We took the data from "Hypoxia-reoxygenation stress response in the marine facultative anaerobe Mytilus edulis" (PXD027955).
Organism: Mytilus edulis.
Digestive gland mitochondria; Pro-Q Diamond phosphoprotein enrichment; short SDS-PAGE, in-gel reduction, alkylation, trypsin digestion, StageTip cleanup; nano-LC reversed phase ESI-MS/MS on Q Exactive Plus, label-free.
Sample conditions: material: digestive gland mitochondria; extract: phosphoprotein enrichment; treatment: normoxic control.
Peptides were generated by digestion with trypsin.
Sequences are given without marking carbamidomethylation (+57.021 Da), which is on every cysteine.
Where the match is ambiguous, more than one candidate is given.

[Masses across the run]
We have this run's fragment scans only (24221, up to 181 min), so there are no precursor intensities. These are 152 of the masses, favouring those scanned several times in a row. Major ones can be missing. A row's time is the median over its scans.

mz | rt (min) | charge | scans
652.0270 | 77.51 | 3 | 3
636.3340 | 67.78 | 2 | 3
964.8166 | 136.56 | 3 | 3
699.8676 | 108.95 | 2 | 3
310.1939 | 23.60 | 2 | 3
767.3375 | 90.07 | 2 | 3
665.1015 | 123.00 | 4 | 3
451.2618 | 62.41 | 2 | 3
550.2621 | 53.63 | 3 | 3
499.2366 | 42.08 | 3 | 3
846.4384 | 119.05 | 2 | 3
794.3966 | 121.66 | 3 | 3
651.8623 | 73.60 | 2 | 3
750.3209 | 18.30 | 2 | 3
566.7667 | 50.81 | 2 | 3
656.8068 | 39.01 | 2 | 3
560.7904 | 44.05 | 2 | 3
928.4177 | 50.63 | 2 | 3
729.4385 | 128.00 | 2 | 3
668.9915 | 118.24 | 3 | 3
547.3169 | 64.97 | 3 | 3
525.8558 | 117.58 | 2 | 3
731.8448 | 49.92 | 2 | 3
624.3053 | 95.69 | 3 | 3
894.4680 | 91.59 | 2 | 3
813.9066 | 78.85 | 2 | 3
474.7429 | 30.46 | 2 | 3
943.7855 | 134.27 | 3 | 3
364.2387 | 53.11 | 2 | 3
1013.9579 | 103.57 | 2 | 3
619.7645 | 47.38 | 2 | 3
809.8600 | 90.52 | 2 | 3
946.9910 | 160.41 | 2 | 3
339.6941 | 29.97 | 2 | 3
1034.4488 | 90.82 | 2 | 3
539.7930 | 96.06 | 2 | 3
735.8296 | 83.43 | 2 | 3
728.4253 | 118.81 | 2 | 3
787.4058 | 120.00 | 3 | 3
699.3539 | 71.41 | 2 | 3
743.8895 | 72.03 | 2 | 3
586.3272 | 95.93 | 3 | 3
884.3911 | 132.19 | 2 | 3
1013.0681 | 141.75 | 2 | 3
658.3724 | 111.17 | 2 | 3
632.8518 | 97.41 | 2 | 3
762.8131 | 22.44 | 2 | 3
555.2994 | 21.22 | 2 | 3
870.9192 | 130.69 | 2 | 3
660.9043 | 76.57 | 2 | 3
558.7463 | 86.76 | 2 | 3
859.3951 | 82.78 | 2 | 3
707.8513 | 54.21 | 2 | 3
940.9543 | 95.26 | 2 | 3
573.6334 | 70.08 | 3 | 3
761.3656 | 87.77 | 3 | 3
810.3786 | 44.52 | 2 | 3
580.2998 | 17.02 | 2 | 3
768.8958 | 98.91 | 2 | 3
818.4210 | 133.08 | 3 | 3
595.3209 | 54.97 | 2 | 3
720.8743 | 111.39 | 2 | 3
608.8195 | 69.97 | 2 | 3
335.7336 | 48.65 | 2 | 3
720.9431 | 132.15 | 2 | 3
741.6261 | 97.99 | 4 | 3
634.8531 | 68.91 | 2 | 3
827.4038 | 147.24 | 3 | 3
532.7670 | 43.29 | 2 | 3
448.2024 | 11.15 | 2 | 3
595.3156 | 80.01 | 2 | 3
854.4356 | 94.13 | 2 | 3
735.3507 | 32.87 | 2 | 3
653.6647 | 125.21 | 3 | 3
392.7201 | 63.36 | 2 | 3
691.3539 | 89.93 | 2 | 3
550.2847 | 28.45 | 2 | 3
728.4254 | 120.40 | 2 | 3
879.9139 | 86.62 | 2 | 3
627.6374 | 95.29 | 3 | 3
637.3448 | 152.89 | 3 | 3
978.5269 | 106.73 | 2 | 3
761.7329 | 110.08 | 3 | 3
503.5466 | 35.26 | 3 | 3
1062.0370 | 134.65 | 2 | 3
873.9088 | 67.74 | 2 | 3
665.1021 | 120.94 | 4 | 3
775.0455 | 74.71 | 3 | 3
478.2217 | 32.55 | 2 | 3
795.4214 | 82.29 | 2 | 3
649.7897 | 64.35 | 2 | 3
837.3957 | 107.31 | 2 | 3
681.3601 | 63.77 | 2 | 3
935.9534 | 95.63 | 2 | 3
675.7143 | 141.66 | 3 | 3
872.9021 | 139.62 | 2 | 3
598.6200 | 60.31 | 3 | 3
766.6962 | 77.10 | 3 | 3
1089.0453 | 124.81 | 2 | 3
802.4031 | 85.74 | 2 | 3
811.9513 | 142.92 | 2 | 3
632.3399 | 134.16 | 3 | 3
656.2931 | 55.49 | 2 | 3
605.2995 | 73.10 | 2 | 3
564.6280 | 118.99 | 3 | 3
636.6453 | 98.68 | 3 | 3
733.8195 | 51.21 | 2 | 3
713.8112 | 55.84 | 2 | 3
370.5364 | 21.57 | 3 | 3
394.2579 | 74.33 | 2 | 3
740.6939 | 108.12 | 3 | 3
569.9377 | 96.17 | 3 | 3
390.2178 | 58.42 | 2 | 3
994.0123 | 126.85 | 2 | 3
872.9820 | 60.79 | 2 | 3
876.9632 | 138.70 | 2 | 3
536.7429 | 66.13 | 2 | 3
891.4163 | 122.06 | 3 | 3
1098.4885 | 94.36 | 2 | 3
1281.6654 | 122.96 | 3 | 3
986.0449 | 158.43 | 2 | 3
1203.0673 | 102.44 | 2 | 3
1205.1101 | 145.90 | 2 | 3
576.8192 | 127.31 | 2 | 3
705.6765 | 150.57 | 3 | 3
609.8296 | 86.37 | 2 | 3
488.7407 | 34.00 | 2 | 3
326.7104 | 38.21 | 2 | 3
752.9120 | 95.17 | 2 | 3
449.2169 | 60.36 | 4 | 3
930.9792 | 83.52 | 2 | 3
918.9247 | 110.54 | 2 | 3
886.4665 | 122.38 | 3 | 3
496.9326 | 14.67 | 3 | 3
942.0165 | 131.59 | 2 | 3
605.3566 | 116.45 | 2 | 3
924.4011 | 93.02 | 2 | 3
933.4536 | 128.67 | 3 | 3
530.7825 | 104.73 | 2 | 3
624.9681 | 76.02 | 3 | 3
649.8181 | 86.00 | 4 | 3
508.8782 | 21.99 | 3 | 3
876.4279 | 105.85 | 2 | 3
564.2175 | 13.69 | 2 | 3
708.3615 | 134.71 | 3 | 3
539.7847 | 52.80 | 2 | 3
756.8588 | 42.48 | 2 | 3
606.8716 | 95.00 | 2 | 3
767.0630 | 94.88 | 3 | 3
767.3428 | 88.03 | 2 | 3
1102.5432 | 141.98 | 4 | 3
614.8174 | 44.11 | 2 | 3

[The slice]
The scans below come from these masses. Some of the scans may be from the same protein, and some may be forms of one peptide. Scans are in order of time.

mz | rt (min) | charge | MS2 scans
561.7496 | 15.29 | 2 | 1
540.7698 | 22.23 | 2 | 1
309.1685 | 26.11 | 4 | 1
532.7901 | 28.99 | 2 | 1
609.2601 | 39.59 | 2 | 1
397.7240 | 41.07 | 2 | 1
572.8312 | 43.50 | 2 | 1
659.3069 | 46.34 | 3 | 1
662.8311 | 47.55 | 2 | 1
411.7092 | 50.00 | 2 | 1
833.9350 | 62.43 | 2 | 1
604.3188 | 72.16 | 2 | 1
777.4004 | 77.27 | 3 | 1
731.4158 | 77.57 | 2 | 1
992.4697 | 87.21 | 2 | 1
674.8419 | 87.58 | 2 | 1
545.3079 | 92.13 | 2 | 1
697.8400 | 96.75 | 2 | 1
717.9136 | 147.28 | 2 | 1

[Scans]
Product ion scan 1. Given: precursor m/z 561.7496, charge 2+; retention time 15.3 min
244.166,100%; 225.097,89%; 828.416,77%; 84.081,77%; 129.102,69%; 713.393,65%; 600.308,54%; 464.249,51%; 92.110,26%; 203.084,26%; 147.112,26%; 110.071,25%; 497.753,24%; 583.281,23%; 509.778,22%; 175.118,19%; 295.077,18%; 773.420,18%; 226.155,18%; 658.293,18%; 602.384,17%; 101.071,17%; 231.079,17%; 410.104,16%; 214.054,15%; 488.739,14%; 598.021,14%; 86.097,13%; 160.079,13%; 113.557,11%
Ranking:
1. M[Oxidation]M[Oxidation]DLNNQPK 99%
From: non-specific serine/threonine protein kinase (MEDL_66138, A0A8S3VER9)
Marked peaks: 147.11 (y(1)); 244.17 (y(2)); 600.31 (y(5)); 713.39 (y(6)); 828.42 (y(7)); 295.08 (b(2)); 410.10 (b(3)); 129.10 (y(1)-H2O); 226.16 (y(2)-H2O); 583.28 (y(5)-NH3); 231.08 (b(2)-CH4SO); 84.08 (imm. K-NH3); 86.10 (imm. L/I); 101.07 (imm. Q)

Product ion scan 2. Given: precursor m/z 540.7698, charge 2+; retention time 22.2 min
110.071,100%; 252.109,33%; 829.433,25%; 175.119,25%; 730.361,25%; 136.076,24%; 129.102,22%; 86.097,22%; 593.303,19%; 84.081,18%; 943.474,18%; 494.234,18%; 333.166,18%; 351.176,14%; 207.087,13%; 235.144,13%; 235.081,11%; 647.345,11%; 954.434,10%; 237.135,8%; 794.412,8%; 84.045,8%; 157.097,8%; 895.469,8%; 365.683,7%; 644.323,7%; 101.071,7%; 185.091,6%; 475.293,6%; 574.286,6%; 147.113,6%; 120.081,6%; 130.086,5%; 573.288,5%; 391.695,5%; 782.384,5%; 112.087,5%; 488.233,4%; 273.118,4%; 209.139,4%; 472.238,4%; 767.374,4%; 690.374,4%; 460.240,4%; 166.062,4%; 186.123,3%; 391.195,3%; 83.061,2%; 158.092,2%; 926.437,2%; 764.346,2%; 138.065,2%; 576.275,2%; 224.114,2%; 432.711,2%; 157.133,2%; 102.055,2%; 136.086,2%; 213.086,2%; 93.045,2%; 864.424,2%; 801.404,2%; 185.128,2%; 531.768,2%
Ranking:
1. HNVHVGFDR 99%
From: non-specific serine/threonine protein kinase (MEDL_66138, A0A8S3VER9)
Marked peaks: 175.12 (y(1)); 494.23 (y(4)); 593.30 (y(5)); 730.36 (y(6)); 365.68 (y(6)^2); 829.43 (y(7)); 943.47 (y(8)); 472.24 (y(8)^2); 252.11 (b(2)); 351.18 (b(3)); 488.23 (b(4)); 644.32 (b(6)); 158.09 (y(1)-NH3); 273.12 (y(2)-NH3); 576.28 (y(5)-NH3); 926.44 (y(8)-NH3); 235.08 (b(2)-NH3); 333.17 (b(3)-H2O); 224.11 (a(2)); 460.24 (a(4)); 531.77 (precursor-H2O^2); 129.10 (int(VG-CO)); 157.10 (int(VG)); 209.14 (int(VH-CO)); 237.14 (int(VH)); 110.07 (imm. H); 112.09 (imm. R-NH3); 120.08 (imm. F)

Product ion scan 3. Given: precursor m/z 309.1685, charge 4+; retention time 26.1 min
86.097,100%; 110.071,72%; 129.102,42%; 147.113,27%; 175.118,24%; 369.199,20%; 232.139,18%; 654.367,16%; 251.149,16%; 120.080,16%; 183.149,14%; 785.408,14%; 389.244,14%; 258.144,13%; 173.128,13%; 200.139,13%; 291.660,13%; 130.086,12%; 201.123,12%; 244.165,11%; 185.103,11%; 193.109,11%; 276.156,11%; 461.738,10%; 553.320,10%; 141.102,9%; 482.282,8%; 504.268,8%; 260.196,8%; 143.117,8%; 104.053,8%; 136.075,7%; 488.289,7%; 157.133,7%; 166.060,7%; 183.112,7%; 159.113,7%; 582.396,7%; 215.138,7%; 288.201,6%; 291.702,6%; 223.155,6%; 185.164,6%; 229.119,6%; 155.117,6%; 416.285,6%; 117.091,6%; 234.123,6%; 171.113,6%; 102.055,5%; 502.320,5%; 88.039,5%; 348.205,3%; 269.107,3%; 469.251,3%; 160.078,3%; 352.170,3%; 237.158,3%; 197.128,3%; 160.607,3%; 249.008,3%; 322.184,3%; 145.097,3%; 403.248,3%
Ranking:
1. TPLHMTALHGR 99%
From: ANKRD28 (MEDL_63592, A0A8S3V2N4)
Marked peaks: 175.12 (y(1)); 232.14 (y(2)); 369.20 (y(3)); 185.10 (y(3)^2); 482.28 (y(4)); 553.32 (y(5)); 654.37 (y(6)); 785.41 (y(7)); 461.74 (y(8)^2); 352.17 (y(3)-NH3); 171.11 (a(2)); 223.16 (int(LH-CO)); 251.15 (int(LH)); 269.11 (int(HM)); 322.18 (int(ALH)); 348.21 (int(PLH)); 86.10 (imm. L/I); 104.05 (imm. M); 110.07 (imm. H)

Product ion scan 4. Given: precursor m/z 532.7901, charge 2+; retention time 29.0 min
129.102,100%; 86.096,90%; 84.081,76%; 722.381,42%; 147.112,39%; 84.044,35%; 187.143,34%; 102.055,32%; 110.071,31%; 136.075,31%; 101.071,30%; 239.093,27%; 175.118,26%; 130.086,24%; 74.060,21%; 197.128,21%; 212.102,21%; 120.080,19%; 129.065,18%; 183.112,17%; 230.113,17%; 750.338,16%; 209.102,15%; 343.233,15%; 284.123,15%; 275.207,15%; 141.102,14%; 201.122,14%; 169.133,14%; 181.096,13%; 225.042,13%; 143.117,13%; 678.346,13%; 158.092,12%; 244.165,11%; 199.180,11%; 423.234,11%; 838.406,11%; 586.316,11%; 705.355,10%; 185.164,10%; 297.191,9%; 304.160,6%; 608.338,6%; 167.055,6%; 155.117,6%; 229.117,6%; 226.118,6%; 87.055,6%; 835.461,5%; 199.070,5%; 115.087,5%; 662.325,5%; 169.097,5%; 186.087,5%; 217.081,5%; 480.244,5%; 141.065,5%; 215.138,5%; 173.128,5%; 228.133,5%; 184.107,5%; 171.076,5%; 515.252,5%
Ranking:
1. GATINAFDKK 99%
From: ANKRD28 (MEDL_63592, A0A8S3V2N4)
Marked peaks: 147.11 (y(1)); 275.21 (y(2)); 608.34 (y(5)); 722.38 (y(6)); 835.46 (y(7)); 129.07 (b(2)); 230.11 (b(3)); 129.10 (y(1)-H2O); 130.09 (y(1)-NH3); 705.36 (y(6)-NH3); 212.10 (b(3)-H2O); 101.07 (a(2)); 74.06 (imm. T); 84.08 (imm. K-NH3); 86.10 (imm. L/I); 87.06 (imm. N); 120.08 (imm. F)

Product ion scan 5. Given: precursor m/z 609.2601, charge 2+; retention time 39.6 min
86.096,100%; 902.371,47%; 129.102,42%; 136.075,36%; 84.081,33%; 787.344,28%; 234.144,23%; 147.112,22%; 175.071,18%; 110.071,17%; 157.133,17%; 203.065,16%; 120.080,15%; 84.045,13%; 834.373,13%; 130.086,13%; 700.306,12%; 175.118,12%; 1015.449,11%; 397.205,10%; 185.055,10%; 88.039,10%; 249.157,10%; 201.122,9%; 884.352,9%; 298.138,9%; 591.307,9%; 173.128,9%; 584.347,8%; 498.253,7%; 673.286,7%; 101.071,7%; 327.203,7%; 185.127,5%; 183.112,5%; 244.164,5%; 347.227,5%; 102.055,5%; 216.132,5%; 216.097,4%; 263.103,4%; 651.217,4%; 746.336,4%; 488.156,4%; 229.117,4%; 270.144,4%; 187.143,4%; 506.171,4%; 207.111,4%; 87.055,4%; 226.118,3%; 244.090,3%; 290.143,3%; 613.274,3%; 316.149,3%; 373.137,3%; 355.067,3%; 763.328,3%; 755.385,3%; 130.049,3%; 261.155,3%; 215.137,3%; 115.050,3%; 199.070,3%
Ranking:
1. DSIDSSDTYSK 99%
From: DUF7789 domain-containing protein (MEDL_66218, A0A8S3VAJ5)
Marked peaks: 147.11 (y(1)); 234.14 (y(2)); 397.21 (y(3)); 498.25 (y(4)); 613.27 (y(5)); 700.31 (y(6)); 787.34 (y(7)); 902.37 (y(8)); 1015.45 (y(9)); 203.07 (b(2)); 316.15 (b(3)); 129.10 (y(1)-H2O); 130.09 (y(1)-NH3); 216.13 (y(2)-H2O); 884.35 (y(8)-H2O); 185.06 (b(2)-H2O); 298.14 (b(3)-H2O); 88.04 (a(1)); 175.07 (a(2)); 173.13 (int(SI-CO)); 183.11 (int(SI-H2O)); 201.12 (int(SI)); 229.12 (int(ID)); 84.08 (imm. K-NH3); 86.10 (imm. L/I); 136.08 (imm. Y)

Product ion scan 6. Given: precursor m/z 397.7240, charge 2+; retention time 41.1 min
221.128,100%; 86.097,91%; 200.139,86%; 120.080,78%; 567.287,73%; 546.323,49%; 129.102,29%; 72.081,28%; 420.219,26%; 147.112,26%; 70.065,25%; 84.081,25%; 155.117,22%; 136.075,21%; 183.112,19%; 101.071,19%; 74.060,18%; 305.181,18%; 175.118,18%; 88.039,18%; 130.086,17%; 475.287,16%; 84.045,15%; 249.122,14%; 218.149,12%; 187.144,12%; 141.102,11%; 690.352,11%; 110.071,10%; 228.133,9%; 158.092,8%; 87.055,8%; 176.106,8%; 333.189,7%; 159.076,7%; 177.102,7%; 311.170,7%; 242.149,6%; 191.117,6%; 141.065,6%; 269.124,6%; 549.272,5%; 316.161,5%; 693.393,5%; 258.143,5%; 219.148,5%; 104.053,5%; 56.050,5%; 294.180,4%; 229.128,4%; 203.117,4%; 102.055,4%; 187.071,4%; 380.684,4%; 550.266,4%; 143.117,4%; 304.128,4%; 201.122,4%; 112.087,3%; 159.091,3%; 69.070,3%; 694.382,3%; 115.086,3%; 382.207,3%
Ranking:
1. TFAGLSAK 99%
From: DUF7789 domain-containing protein (MEDL_66218, A0A8S3VAJ5)
Marked peaks: 147.11 (y(1)); 218.15 (y(2)); 305.18 (y(3)); 475.29 (y(5)); 546.32 (y(6)); 693.39 (y(7)); 249.12 (b(2)); 129.10 (y(1)-H2O); 130.09 (y(1)-NH3); 200.14 (y(2)-H2O); 201.12 (y(2)-NH3); 74.06 (a(1)); 221.13 (a(2)); 141.07 (int(SA-H2O)); 159.08 (int(SA)); 242.15 (int(AGL)); 258.14 (int(GLS)); 84.08 (imm. K-NH3); 86.10 (imm. L/I); 120.08 (imm. F)

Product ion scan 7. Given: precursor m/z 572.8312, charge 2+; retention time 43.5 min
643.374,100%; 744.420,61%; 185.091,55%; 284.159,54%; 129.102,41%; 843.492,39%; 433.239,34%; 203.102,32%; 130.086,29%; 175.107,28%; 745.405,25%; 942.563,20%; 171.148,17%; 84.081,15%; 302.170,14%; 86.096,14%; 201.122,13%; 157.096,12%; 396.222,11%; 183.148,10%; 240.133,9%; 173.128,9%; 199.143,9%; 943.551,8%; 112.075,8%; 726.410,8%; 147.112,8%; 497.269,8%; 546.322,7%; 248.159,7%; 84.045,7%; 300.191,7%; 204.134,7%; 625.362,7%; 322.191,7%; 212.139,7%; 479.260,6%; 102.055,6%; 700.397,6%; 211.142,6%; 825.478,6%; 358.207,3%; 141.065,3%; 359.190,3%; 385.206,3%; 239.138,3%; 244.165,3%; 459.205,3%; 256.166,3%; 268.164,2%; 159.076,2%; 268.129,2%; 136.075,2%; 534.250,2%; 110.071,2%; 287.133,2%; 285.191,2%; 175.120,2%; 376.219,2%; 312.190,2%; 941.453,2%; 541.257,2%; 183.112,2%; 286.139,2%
Ranking:
1. TTVVTPIGQTK 99%
From: DUF7789 domain-containing protein (MEDL_66218, A0A8S3VAJ5)
Marked peaks: 147.11 (y(1)); 248.16 (y(2)); 376.22 (y(3)); 433.24 (y(4)); 546.32 (y(5)); 643.37 (y(6)); 322.19 (y(6)^2); 744.42 (y(7)); 843.49 (y(8)); 942.56 (y(9)); 203.10 (b(2)); 302.17 (b(3)); 129.10 (y(1)-H2O); 130.09 (y(1)-NH3); 358.21 (y(3)-H2O); 359.19 (y(3)-NH3); 625.36 (y(6)-H2O); 726.41 (y(7)-H2O); 825.48 (y(8)-H2O); 185.09 (b(2)-H2O); 284.16 (b(3)-H2O); 175.11 (a(2)); 171.15 (int(VV-CO)); 173.13 (int(TV-CO)); 183.11 (int(TV-H2O)); 183.15 (int(PI-CO)); 199.14 (int(VV)); 201.12 (int(TV)); 211.14 (int(PI)); 268.16 (int(PIG)); 287.13 (int(GQT)); 300.19 (int(TVV)); 312.19 (int(TPI)); 396.22 (int(PIGQ)); 497.27 (int(PIGQT)); 84.05 (imm. Q-NH3); 84.08 (imm. K-NH3); 86.10 (imm. L/I)

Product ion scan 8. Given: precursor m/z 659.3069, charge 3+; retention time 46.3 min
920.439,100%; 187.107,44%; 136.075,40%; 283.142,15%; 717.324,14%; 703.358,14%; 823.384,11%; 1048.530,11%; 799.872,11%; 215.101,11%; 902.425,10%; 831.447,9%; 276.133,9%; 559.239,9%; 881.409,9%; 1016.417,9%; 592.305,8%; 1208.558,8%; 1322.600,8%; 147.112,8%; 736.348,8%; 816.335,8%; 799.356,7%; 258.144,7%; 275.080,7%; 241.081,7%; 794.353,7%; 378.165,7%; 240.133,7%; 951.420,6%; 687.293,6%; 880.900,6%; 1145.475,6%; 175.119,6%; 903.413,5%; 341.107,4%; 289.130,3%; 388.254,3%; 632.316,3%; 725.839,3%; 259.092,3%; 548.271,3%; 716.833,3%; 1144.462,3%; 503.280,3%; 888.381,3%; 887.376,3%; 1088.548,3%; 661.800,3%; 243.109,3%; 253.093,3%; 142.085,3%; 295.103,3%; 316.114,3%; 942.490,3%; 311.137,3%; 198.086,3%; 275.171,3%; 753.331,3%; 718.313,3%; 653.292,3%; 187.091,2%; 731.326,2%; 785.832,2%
Ranking:
1. DVYFQNCKPSSTNSTAR selected as M+1 99%
From: RDH12 (MEDL_59370, A0A8S3UME8)
Marked peaks: 175.12 (y(1)); 548.27 (y(5)); 736.35 (y(7)); 823.38 (y(8)); 920.44 (y(9)); 1048.53 (y(10)); 1208.56 (y(11)); 1322.60 (y(12)); 661.80 (y(12)^2); 725.84 (y(13)^2); 799.36 (y(14)^2); 880.90 (y(15)^2); 215.10 (b(2)); 378.17 (b(3)); 653.29 (b(5)); 902.43 (y(9)-H2O); 903.41 (y(9)-NH3); 716.83 (y(13)-H2O^2); 717.32 (y(13)-NH3^2); 187.11 (a(2)); 243.11 (int(QN)); 275.08 (int(NC)); 276.13 (int(FQ)); 283.14 (int(YF-CO)); 289.13 (int(CK)); 311.14 (int(YF)); 136.08 (imm. Y); 881.41 (y(15)^2 isotope)

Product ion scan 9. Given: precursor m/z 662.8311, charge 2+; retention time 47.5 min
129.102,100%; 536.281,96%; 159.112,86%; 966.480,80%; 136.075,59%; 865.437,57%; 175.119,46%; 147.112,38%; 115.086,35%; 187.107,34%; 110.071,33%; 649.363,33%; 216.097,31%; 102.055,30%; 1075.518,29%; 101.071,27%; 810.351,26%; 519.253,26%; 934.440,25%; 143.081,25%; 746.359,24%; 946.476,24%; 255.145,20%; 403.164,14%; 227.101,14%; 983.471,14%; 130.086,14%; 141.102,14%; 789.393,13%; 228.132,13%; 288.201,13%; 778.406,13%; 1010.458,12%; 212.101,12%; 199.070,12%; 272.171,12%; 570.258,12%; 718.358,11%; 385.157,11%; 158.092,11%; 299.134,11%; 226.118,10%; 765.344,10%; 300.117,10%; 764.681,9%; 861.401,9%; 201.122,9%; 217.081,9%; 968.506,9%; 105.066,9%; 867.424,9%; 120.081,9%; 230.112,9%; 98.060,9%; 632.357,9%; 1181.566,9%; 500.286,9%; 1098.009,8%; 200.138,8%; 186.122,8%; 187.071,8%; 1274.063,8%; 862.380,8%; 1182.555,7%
Ranking:
1. AASQTSELPYTR selected as M+1 99%
From: PLG (MEDL_60655, A0A8S3V2C5)
Marked peaks: 175.12 (y(1)); 536.28 (y(4)); 649.36 (y(5)); 778.41 (y(6)); 865.44 (y(7)); 966.48 (y(8)); 1181.57 (y(10)); 143.08 (b(2)); 230.11 (b(3)); 158.09 (y(1)-NH3); 519.25 (y(4)-NH3); 212.10 (b(3)-H2O); 867.42 (b(9)-H2O); 115.09 (a(2)); 101.07 (imm. Q); 102.06 (imm. E); 136.08 (imm. Y)

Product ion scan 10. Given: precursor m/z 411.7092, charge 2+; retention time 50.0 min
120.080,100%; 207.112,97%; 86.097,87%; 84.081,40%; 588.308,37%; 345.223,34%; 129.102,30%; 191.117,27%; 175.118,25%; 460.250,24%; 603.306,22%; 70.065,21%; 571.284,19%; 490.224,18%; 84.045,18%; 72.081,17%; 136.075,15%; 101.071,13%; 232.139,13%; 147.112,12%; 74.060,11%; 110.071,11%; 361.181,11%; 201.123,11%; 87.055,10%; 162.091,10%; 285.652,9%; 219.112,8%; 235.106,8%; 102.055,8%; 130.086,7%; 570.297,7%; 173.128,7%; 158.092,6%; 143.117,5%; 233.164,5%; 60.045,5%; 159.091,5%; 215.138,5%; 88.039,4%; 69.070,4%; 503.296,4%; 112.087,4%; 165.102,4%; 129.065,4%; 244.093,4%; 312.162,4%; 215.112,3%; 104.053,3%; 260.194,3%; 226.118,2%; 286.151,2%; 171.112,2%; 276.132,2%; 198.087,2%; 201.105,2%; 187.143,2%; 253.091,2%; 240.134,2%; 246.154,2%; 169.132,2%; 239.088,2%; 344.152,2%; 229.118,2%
Ranking:
1. SFQDLGR 98%
From: RDH12 (MEDL_59370, A0A8S3UME8)
Marked peaks: 175.12 (y(1)); 232.14 (y(2)); 345.22 (y(3)); 460.25 (y(4)); 588.31 (y(5)); 235.11 (b(2)); 158.09 (y(1)-NH3); 215.11 (y(2)-NH3); 570.30 (y(5)-H2O); 571.28 (y(5)-NH3); 285.65 (y(5)-H2O^2); 60.05 (a(1)); 207.11 (a(2)); 143.12 (int(LG-CO)); 171.11 (int(LG)); 201.12 (int(DL-CO)); 229.12 (int(DL)); 244.09 (int(QD)); 276.13 (int(FQ)); 84.05 (imm. Q-NH3); 86.10 (imm. L/I); 88.04 (imm. D); 101.07 (imm. Q); 112.09 (imm. R-NH3); 120.08 (imm. F)

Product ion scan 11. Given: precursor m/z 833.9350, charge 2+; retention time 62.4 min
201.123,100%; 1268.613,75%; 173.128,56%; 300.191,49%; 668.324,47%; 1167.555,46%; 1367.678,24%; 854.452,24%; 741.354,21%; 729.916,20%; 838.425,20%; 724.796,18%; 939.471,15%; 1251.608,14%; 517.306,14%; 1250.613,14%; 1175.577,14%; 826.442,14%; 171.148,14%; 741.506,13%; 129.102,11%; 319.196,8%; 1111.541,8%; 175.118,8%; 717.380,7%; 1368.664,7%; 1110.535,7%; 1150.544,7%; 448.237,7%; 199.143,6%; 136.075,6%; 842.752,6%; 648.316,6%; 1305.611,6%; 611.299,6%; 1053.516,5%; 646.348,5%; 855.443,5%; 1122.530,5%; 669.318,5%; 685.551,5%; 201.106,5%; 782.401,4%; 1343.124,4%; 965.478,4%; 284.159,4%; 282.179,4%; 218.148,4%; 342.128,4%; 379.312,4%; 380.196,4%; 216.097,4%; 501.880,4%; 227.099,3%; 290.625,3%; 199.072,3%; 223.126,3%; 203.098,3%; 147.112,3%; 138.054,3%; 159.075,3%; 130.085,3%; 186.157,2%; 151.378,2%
Ranking:
1. TVVVTGGNTGIGYETAK 99%
From: RDH12 (MEDL_59370, A0A8S3UME8)
Marked peaks: 147.11 (y(1)); 218.15 (y(2)); 319.20 (y(3)); 448.24 (y(4)); 611.30 (y(5)); 668.32 (y(6)); 838.43 (y(8)); 939.47 (y(9)); 1053.52 (y(10)); 1110.54 (y(11)); 1167.56 (y(12)); 1268.61 (y(13)); 1367.68 (y(14)); 201.12 (b(2)); 300.19 (b(3)); 129.10 (y(1)-H2O); 130.09 (y(1)-NH3); 282.18 (b(3)-H2O); 173.13 (a(2)); 159.08 (int(TG)); 171.15 (int(VV-CO)); 199.14 (int(VV)); 216.10 (int(NT)); 136.08 (imm. Y); 1111.54 (y(11) isotope)

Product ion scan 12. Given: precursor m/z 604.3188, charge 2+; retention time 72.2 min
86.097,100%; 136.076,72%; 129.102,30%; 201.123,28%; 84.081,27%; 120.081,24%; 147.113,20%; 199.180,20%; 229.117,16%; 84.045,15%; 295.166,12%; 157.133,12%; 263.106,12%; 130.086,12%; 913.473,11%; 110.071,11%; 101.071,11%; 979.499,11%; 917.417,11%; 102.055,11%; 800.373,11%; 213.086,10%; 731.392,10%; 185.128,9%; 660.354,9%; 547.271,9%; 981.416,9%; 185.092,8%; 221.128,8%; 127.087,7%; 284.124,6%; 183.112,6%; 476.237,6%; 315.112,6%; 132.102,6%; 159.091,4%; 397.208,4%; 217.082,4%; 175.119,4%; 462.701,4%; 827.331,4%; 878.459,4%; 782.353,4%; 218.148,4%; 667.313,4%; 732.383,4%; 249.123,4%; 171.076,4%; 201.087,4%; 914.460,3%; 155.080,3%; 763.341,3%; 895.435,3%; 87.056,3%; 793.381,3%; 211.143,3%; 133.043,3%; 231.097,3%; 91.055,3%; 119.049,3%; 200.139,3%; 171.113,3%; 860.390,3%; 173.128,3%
Ranking:
1. VETFALAEEAK 90%
From: PLG (MEDL_60655, A0A8S3V2C5)
Marked peaks: 147.11 (y(1)); 218.15 (y(2)); 476.24 (y(4)); 547.27 (y(5)); 660.35 (y(6)); 731.39 (y(7)); 878.46 (y(8)); 979.50 (y(9)); 229.12 (b(2)); 732.38 (b(7)); 129.10 (y(1)-H2O); 130.09 (y(1)-NH3); 200.14 (y(2)-H2O); 201.12 (a(2)); 84.05 (imm. E-H2O); 84.08 (imm. K-NH3); 86.10 (imm. L/I); 102.06 (imm. E); 120.08 (imm. F)

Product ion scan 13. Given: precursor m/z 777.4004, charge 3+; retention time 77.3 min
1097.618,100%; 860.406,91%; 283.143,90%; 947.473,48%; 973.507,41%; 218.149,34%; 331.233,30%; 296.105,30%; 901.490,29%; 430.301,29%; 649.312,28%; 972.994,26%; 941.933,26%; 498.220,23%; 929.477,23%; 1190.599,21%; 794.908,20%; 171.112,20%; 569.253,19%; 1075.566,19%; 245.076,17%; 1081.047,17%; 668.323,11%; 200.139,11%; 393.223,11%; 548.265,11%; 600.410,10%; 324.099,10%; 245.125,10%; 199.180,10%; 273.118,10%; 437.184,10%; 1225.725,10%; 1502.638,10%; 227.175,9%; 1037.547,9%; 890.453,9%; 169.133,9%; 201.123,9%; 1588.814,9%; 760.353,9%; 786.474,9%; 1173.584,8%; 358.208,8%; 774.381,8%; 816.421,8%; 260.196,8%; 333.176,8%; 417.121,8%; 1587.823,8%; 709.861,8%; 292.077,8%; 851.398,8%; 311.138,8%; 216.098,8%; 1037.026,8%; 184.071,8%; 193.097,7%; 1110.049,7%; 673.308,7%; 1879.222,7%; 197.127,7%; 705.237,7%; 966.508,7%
Ranking:
1. LGSGASGNVCMAKPVDADAVVAIK 99%
From: non-specific serine/threonine protein kinase (MEDL_66138, A0A8S3VER9)
Marked peaks: 260.20 (y(2)); 331.23 (y(3)); 430.30 (y(4)); 600.41 (y(6)); 786.47 (y(8)); 901.49 (y(9)); 1097.62 (y(11)); 1225.73 (y(12)); 1587.82 (y(15)); 929.48 (y(18)^2); 972.99 (y(19)^2); 1037.03 (y(21)^2); 171.11 (b(2)); 941.93 (b(20)-H2O^2); 216.10 (int(SGA)); 273.12 (int(GSGA)); 498.22 (int(PVDAD)); 569.25 (int(PVDADA)); 1588.81 (y(15) isotope)

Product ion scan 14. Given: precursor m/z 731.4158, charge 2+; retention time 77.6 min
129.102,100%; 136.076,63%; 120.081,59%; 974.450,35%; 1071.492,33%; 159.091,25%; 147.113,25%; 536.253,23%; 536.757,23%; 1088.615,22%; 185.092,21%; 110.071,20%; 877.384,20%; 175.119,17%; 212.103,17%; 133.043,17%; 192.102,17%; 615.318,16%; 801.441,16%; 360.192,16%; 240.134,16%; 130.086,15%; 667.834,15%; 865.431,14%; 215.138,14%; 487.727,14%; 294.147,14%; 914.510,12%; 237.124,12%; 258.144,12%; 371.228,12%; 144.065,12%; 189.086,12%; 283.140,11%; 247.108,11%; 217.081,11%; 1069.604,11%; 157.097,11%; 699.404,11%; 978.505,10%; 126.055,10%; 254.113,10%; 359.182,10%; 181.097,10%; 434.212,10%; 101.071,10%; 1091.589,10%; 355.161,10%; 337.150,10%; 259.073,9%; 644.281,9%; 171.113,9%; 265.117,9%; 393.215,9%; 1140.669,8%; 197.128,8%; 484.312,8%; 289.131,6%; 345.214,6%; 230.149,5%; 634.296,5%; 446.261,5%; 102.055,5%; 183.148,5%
Ranking:
1. KELLITEIEVM[Oxidation]K 99%
From: non-specific serine/threonine protein kinase (MEDL_66138, A0A8S3VER9)
Marked peaks: 147.11 (y(1)); 294.15 (y(2)); 393.22 (y(3)); 865.43 (y(7)); 978.51 (y(8)); 1091.59 (y(9)); 258.14 (b(2)); 371.23 (b(3)); 484.31 (b(4)); 1069.60 (b(9)); 129.10 (y(1)-H2O); 130.09 (y(1)-NH3); 914.51 (y(8)-CH4SO); 240.13 (b(2)-H2O); 230.15 (a(2)); 102.06 (imm. E)

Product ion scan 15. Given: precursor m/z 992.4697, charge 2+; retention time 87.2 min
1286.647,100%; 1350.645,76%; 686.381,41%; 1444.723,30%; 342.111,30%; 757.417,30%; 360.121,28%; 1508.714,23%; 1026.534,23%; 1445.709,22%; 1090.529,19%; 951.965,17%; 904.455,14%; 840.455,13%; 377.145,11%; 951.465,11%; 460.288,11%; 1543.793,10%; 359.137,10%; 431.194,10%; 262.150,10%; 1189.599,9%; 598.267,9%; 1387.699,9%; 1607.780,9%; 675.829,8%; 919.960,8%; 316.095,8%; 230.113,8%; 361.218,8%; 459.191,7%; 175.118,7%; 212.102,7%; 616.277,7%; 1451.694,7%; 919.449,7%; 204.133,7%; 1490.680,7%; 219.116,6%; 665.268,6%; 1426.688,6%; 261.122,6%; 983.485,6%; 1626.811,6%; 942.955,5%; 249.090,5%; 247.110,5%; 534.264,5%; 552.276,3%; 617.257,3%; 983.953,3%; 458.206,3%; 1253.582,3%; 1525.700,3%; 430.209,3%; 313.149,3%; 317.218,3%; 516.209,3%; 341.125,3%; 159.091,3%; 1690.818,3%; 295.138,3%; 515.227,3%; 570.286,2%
Ranking:
1. QTM[Oxidation]VGTPYWM[Oxidation]APEVVSR 99%
From: non-specific serine/threonine protein kinase (MEDL_66138, A0A8S3VER9)
Marked peaks: 175.12 (y(1)); 262.15 (y(2)); 361.22 (y(3)); 460.29 (y(4)); 686.38 (y(6)); 757.42 (y(7)); 904.46 (y(8)); 1090.53 (y(9)); 1350.65 (y(11)); 675.83 (y(11)^2); 1451.69 (y(12)); 1508.71 (y(13)); 1607.78 (y(14)); 230.11 (b(2)); 377.15 (b(3)); 840.46 (y(8)-CH4SO); 1026.53 (y(9)-CH4SO); 1189.60 (y(10)-CH4SO); 1286.65 (y(11)-CH4SO); 1387.70 (y(12)-CH4SO); 1444.72 (y(13)-CH4SO); 1543.79 (y(14)-CH4SO); 1690.82 (y(15)-CH4SO); 212.10 (b(2)-H2O); 313.15 (b(3)-CH4SO); 359.14 (b(3)-H2O); 360.12 (b(3)-NH3); 458.21 (b(4)-H2O); 459.19 (b(4)-NH3); 515.23 (b(5)-H2O); 516.21 (b(5)-NH3); 570.29 (b(6)-CH4SO); 616.28 (b(6)-H2O); 617.26 (b(6)-NH3); 983.95 (precursor-NH3^2); 219.12 (int(M[Oxidation]V-CO)); 247.11 (int(M[Oxidation]V)); 249.09 (int(TM[Oxidation])); 261.12 (int(PY)); 665.27 (int(PYWM[Oxidation]A)); 159.09 (imm. W)

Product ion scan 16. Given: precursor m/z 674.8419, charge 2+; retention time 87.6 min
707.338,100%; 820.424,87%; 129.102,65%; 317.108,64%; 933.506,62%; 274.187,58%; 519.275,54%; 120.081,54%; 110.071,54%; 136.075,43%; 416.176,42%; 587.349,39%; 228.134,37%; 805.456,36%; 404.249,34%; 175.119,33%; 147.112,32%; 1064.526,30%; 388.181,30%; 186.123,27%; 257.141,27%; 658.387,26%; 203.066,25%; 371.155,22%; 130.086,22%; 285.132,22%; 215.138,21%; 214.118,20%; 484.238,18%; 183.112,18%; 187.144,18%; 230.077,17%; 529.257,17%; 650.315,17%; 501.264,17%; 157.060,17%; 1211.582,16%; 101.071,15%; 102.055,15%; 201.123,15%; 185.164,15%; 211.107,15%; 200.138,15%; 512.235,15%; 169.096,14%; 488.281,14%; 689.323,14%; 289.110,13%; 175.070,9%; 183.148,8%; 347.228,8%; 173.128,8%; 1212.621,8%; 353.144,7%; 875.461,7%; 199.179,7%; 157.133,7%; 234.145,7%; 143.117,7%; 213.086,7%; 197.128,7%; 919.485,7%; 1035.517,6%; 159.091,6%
Ranking:
1. SDNVLLGMN[Deamidated]GTVK 99%
From: non-specific serine/threonine protein kinase (MEDL_66138, A0A8S3VER9)
Marked peaks: 147.11 (y(1)); 347.23 (y(3)); 404.25 (y(4)); 519.28 (y(5)); 650.32 (y(6)); 707.34 (y(7)); 820.42 (y(8)); 933.51 (y(9)); 203.07 (b(2)); 317.11 (b(3)); 416.18 (b(4)); 529.26 (b(5)); 129.10 (y(1)-H2O); 130.09 (y(1)-NH3); 501.26 (y(5)-H2O); 689.32 (y(7)-H2O); 512.24 (b(5)-NH3); 175.07 (a(2)); 289.11 (a(3)); 388.18 (a(4))

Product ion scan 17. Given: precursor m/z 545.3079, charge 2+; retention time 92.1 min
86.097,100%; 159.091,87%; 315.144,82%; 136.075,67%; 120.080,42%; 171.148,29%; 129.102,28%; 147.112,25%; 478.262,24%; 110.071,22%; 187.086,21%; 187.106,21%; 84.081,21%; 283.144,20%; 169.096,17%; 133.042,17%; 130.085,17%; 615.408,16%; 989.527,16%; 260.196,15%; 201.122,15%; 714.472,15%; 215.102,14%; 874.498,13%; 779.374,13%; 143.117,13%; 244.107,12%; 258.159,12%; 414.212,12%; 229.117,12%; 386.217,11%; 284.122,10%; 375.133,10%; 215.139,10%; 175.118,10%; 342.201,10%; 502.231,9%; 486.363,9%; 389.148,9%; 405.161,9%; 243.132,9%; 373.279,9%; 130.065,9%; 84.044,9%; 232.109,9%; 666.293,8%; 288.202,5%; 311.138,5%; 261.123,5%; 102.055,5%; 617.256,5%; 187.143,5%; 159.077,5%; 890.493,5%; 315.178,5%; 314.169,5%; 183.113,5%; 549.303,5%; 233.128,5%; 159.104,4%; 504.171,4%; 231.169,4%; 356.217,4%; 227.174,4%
Ranking:
1. VDCVELLLK selected as M+1 99%
From: ANKRD28 (MEDL_63592, A0A8S3V2N4)
Marked peaks: 147.11 (y(1)); 260.20 (y(2)); 373.28 (y(3)); 486.36 (y(4)); 615.41 (y(5)); 714.47 (y(6)); 874.50 (y(7)); 989.53 (y(8)); 215.10 (b(2)); 375.13 (b(3)); 129.10 (y(1)-H2O); 130.09 (y(1)-NH3); 187.11 (a(2)); 342.20 (int(VEL)); 356.22 (int(ELL)); 389.15 (int(CVE)); 502.23 (int(CVEL)); 504.17 (int(DCVE)); 84.04 (imm. E-H2O); 84.08 (imm. K-NH3); 86.10 (imm. L/I); 102.06 (imm. E); 133.04 (imm. C(cam))

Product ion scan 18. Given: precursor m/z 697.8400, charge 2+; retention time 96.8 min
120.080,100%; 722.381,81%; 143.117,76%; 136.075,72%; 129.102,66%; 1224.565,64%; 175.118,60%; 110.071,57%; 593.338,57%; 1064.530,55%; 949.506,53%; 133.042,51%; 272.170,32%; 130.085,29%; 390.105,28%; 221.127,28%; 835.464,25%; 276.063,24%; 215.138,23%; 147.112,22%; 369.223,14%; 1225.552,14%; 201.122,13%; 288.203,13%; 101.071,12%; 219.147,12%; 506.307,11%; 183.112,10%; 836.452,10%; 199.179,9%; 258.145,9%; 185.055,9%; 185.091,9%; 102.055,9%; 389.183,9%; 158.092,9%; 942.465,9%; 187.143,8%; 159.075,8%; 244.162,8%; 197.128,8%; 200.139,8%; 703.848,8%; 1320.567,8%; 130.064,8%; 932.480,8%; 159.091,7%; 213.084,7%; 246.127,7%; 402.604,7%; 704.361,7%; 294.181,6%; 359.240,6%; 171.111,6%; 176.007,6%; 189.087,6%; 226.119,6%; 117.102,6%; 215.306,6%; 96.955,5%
Ranking:
1. AVCDNLESFALR 99%
From: PLG (MEDL_60655, A0A8S3V2C5)
Marked peaks: 175.12 (y(1)); 288.20 (y(2)); 359.24 (y(3)); 506.31 (y(4)); 593.34 (y(5)); 722.38 (y(6)); 835.46 (y(7)); 949.51 (y(8)); 1064.53 (y(9)); 1224.57 (y(10)); 171.11 (b(2)); 158.09 (y(1)-NH3); 932.48 (y(8)-NH3); 143.12 (a(2)); 276.06 (int(CD)); 390.11 (int(CDN)); 102.06 (imm. E); 120.08 (imm. F); 133.04 (imm. C(cam))

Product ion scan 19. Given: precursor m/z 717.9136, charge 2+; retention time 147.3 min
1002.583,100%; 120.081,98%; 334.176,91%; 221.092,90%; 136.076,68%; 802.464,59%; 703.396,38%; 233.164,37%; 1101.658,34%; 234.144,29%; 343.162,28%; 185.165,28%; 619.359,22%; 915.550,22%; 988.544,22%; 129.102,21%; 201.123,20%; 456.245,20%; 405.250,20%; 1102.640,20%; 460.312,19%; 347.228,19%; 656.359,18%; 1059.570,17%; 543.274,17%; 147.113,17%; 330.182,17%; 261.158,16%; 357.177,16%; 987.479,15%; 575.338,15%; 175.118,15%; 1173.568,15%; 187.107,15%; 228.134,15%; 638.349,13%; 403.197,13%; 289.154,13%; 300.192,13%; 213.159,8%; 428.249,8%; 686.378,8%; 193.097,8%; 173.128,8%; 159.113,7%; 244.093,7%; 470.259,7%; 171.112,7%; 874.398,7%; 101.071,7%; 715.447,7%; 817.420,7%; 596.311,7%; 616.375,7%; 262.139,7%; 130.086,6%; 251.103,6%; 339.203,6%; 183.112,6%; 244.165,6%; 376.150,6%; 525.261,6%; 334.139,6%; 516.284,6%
Ranking:
1. YGLVSIVQDLISK 99%
From: ANKRD28 (MEDL_63592, A0A8S3V2N4)
Marked peaks: 147.11 (y(1)); 234.14 (y(2)); 347.23 (y(3)); 460.31 (y(4)); 575.34 (y(5)); 703.40 (y(6)); 802.46 (y(7)); 915.55 (y(8)); 1002.58 (y(9)); 1101.66 (y(10)); 221.09 (b(2)); 334.18 (b(3)); 129.10 (y(1)-H2O); 130.09 (y(1)-NH3); 193.10 (a(2)); 159.11 (int(VS-CO)); 171.11 (int(GL)); 173.13 (int(SI-CO)); 183.11 (int(SI-H2O)); 185.17 (int(LV-CO)); 187.11 (int(VS)); 201.12 (int(SI)); 213.16 (int(LV)); 228.13 (int(VQ)); 244.09 (int(QD)); 300.19 (int(LVS)); 343.16 (int(VQD)); 357.18 (int(QDL)); 428.25 (int(SIVQ)); 456.25 (int(IVQD)); 470.26 (int(QDLI)); 101.07 (imm. Q); 136.08 (imm. Y)

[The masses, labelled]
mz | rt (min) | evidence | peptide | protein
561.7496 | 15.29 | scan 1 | M[Oxidation]M[Oxidation]DLNNQPK | non-specific serine/threonine protein kinase (A0A8S3VER9)
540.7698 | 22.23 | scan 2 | HNVHVGFDR | non-specific serine/threonine protein kinase (A0A8S3VER9)
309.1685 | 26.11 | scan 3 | TPLHMTALHGR | ANKRD28 (A0A8S3V2N4)
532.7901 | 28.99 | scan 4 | GATINAFDKK | ANKRD28 (A0A8S3V2N4)
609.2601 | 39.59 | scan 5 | DSIDSSDTYSK | DUF7789 domain-containing protein (A0A8S3VAJ5)
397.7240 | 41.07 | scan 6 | TFAGLSAK | DUF7789 domain-containing protein (A0A8S3VAJ5)
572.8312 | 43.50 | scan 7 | TTVVTPIGQTK | DUF7789 domain-containing protein (A0A8S3VAJ5)
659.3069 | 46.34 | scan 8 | DVYFQNCKPSSTNSTAR selected as M+1 | RDH12 (A0A8S3UME8)
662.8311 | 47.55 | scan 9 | AASQTSELPYTR selected as M+1 | PLG (A0A8S3V2C5)
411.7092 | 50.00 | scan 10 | SFQDLGR | RDH12 (A0A8S3UME8)
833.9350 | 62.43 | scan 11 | TVVVTGGNTGIGYETAK | RDH12 (A0A8S3UME8)
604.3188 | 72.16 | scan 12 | VETFALAEEAK | PLG (A0A8S3V2C5)
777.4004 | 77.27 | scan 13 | LGSGASGNVCMAKPVDADAVVAIK | non-specific serine/threonine protein kinase (A0A8S3VER9)
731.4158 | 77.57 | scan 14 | KELLITEIEVM[Oxidation]K | non-specific serine/threonine protein kinase (A0A8S3VER9)
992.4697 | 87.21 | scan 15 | QTM[Oxidation]VGTPYWM[Oxidation]APEVVSR | non-specific serine/threonine protein kinase (A0A8S3VER9)
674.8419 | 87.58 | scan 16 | SDNVLLGMN[Deamidated]GTVK | non-specific serine/threonine protein kinase (A0A8S3VER9)
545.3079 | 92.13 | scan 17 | VDCVELLLK selected as M+1 | ANKRD28 (A0A8S3V2N4)
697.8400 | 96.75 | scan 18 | AVCDNLESFALR | PLG (A0A8S3V2C5)
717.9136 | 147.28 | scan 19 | YGLVSIVQDLISK | ANKRD28 (A0A8S3V2N4)

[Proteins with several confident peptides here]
- Scans 1, 2, 13, 14, 15 and 16: 6 peptides of non-specific serine/threonine protein kinase (MEDL_66138, A0A8S3VER9). These scans cover residues 41-49, 227-271, 345-357 and 375-391 of its 496 residues.
- Scans 3, 4, 17 and 19: 4 peptides of ANKRD28 (MEDL_63592, A0A8S3V2N4). These scans cover residues 152-161, 297-307, 409-417 and 815-827 of its 926 residues.
- Scans 5, 6 and 7: 3 peptides of DUF7789 domain-containing protein (MEDL_66218, A0A8S3VAJ5). These scans cover residues 26-36 and 45-63 of its 358 residues.
- Scans 8, 10 and 11: 3 peptides of RDH12 (MEDL_59370, A0A8S3UME8). These scans cover residues 654-670, 873-879 and 917-933 of its 967 residues.
- Scans 9, 12 and 18: 3 peptides of PLG (MEDL_60655, A0A8S3V2C5). These scans cover residues 379-390, 499-509 and 587-598 of its 973 residues.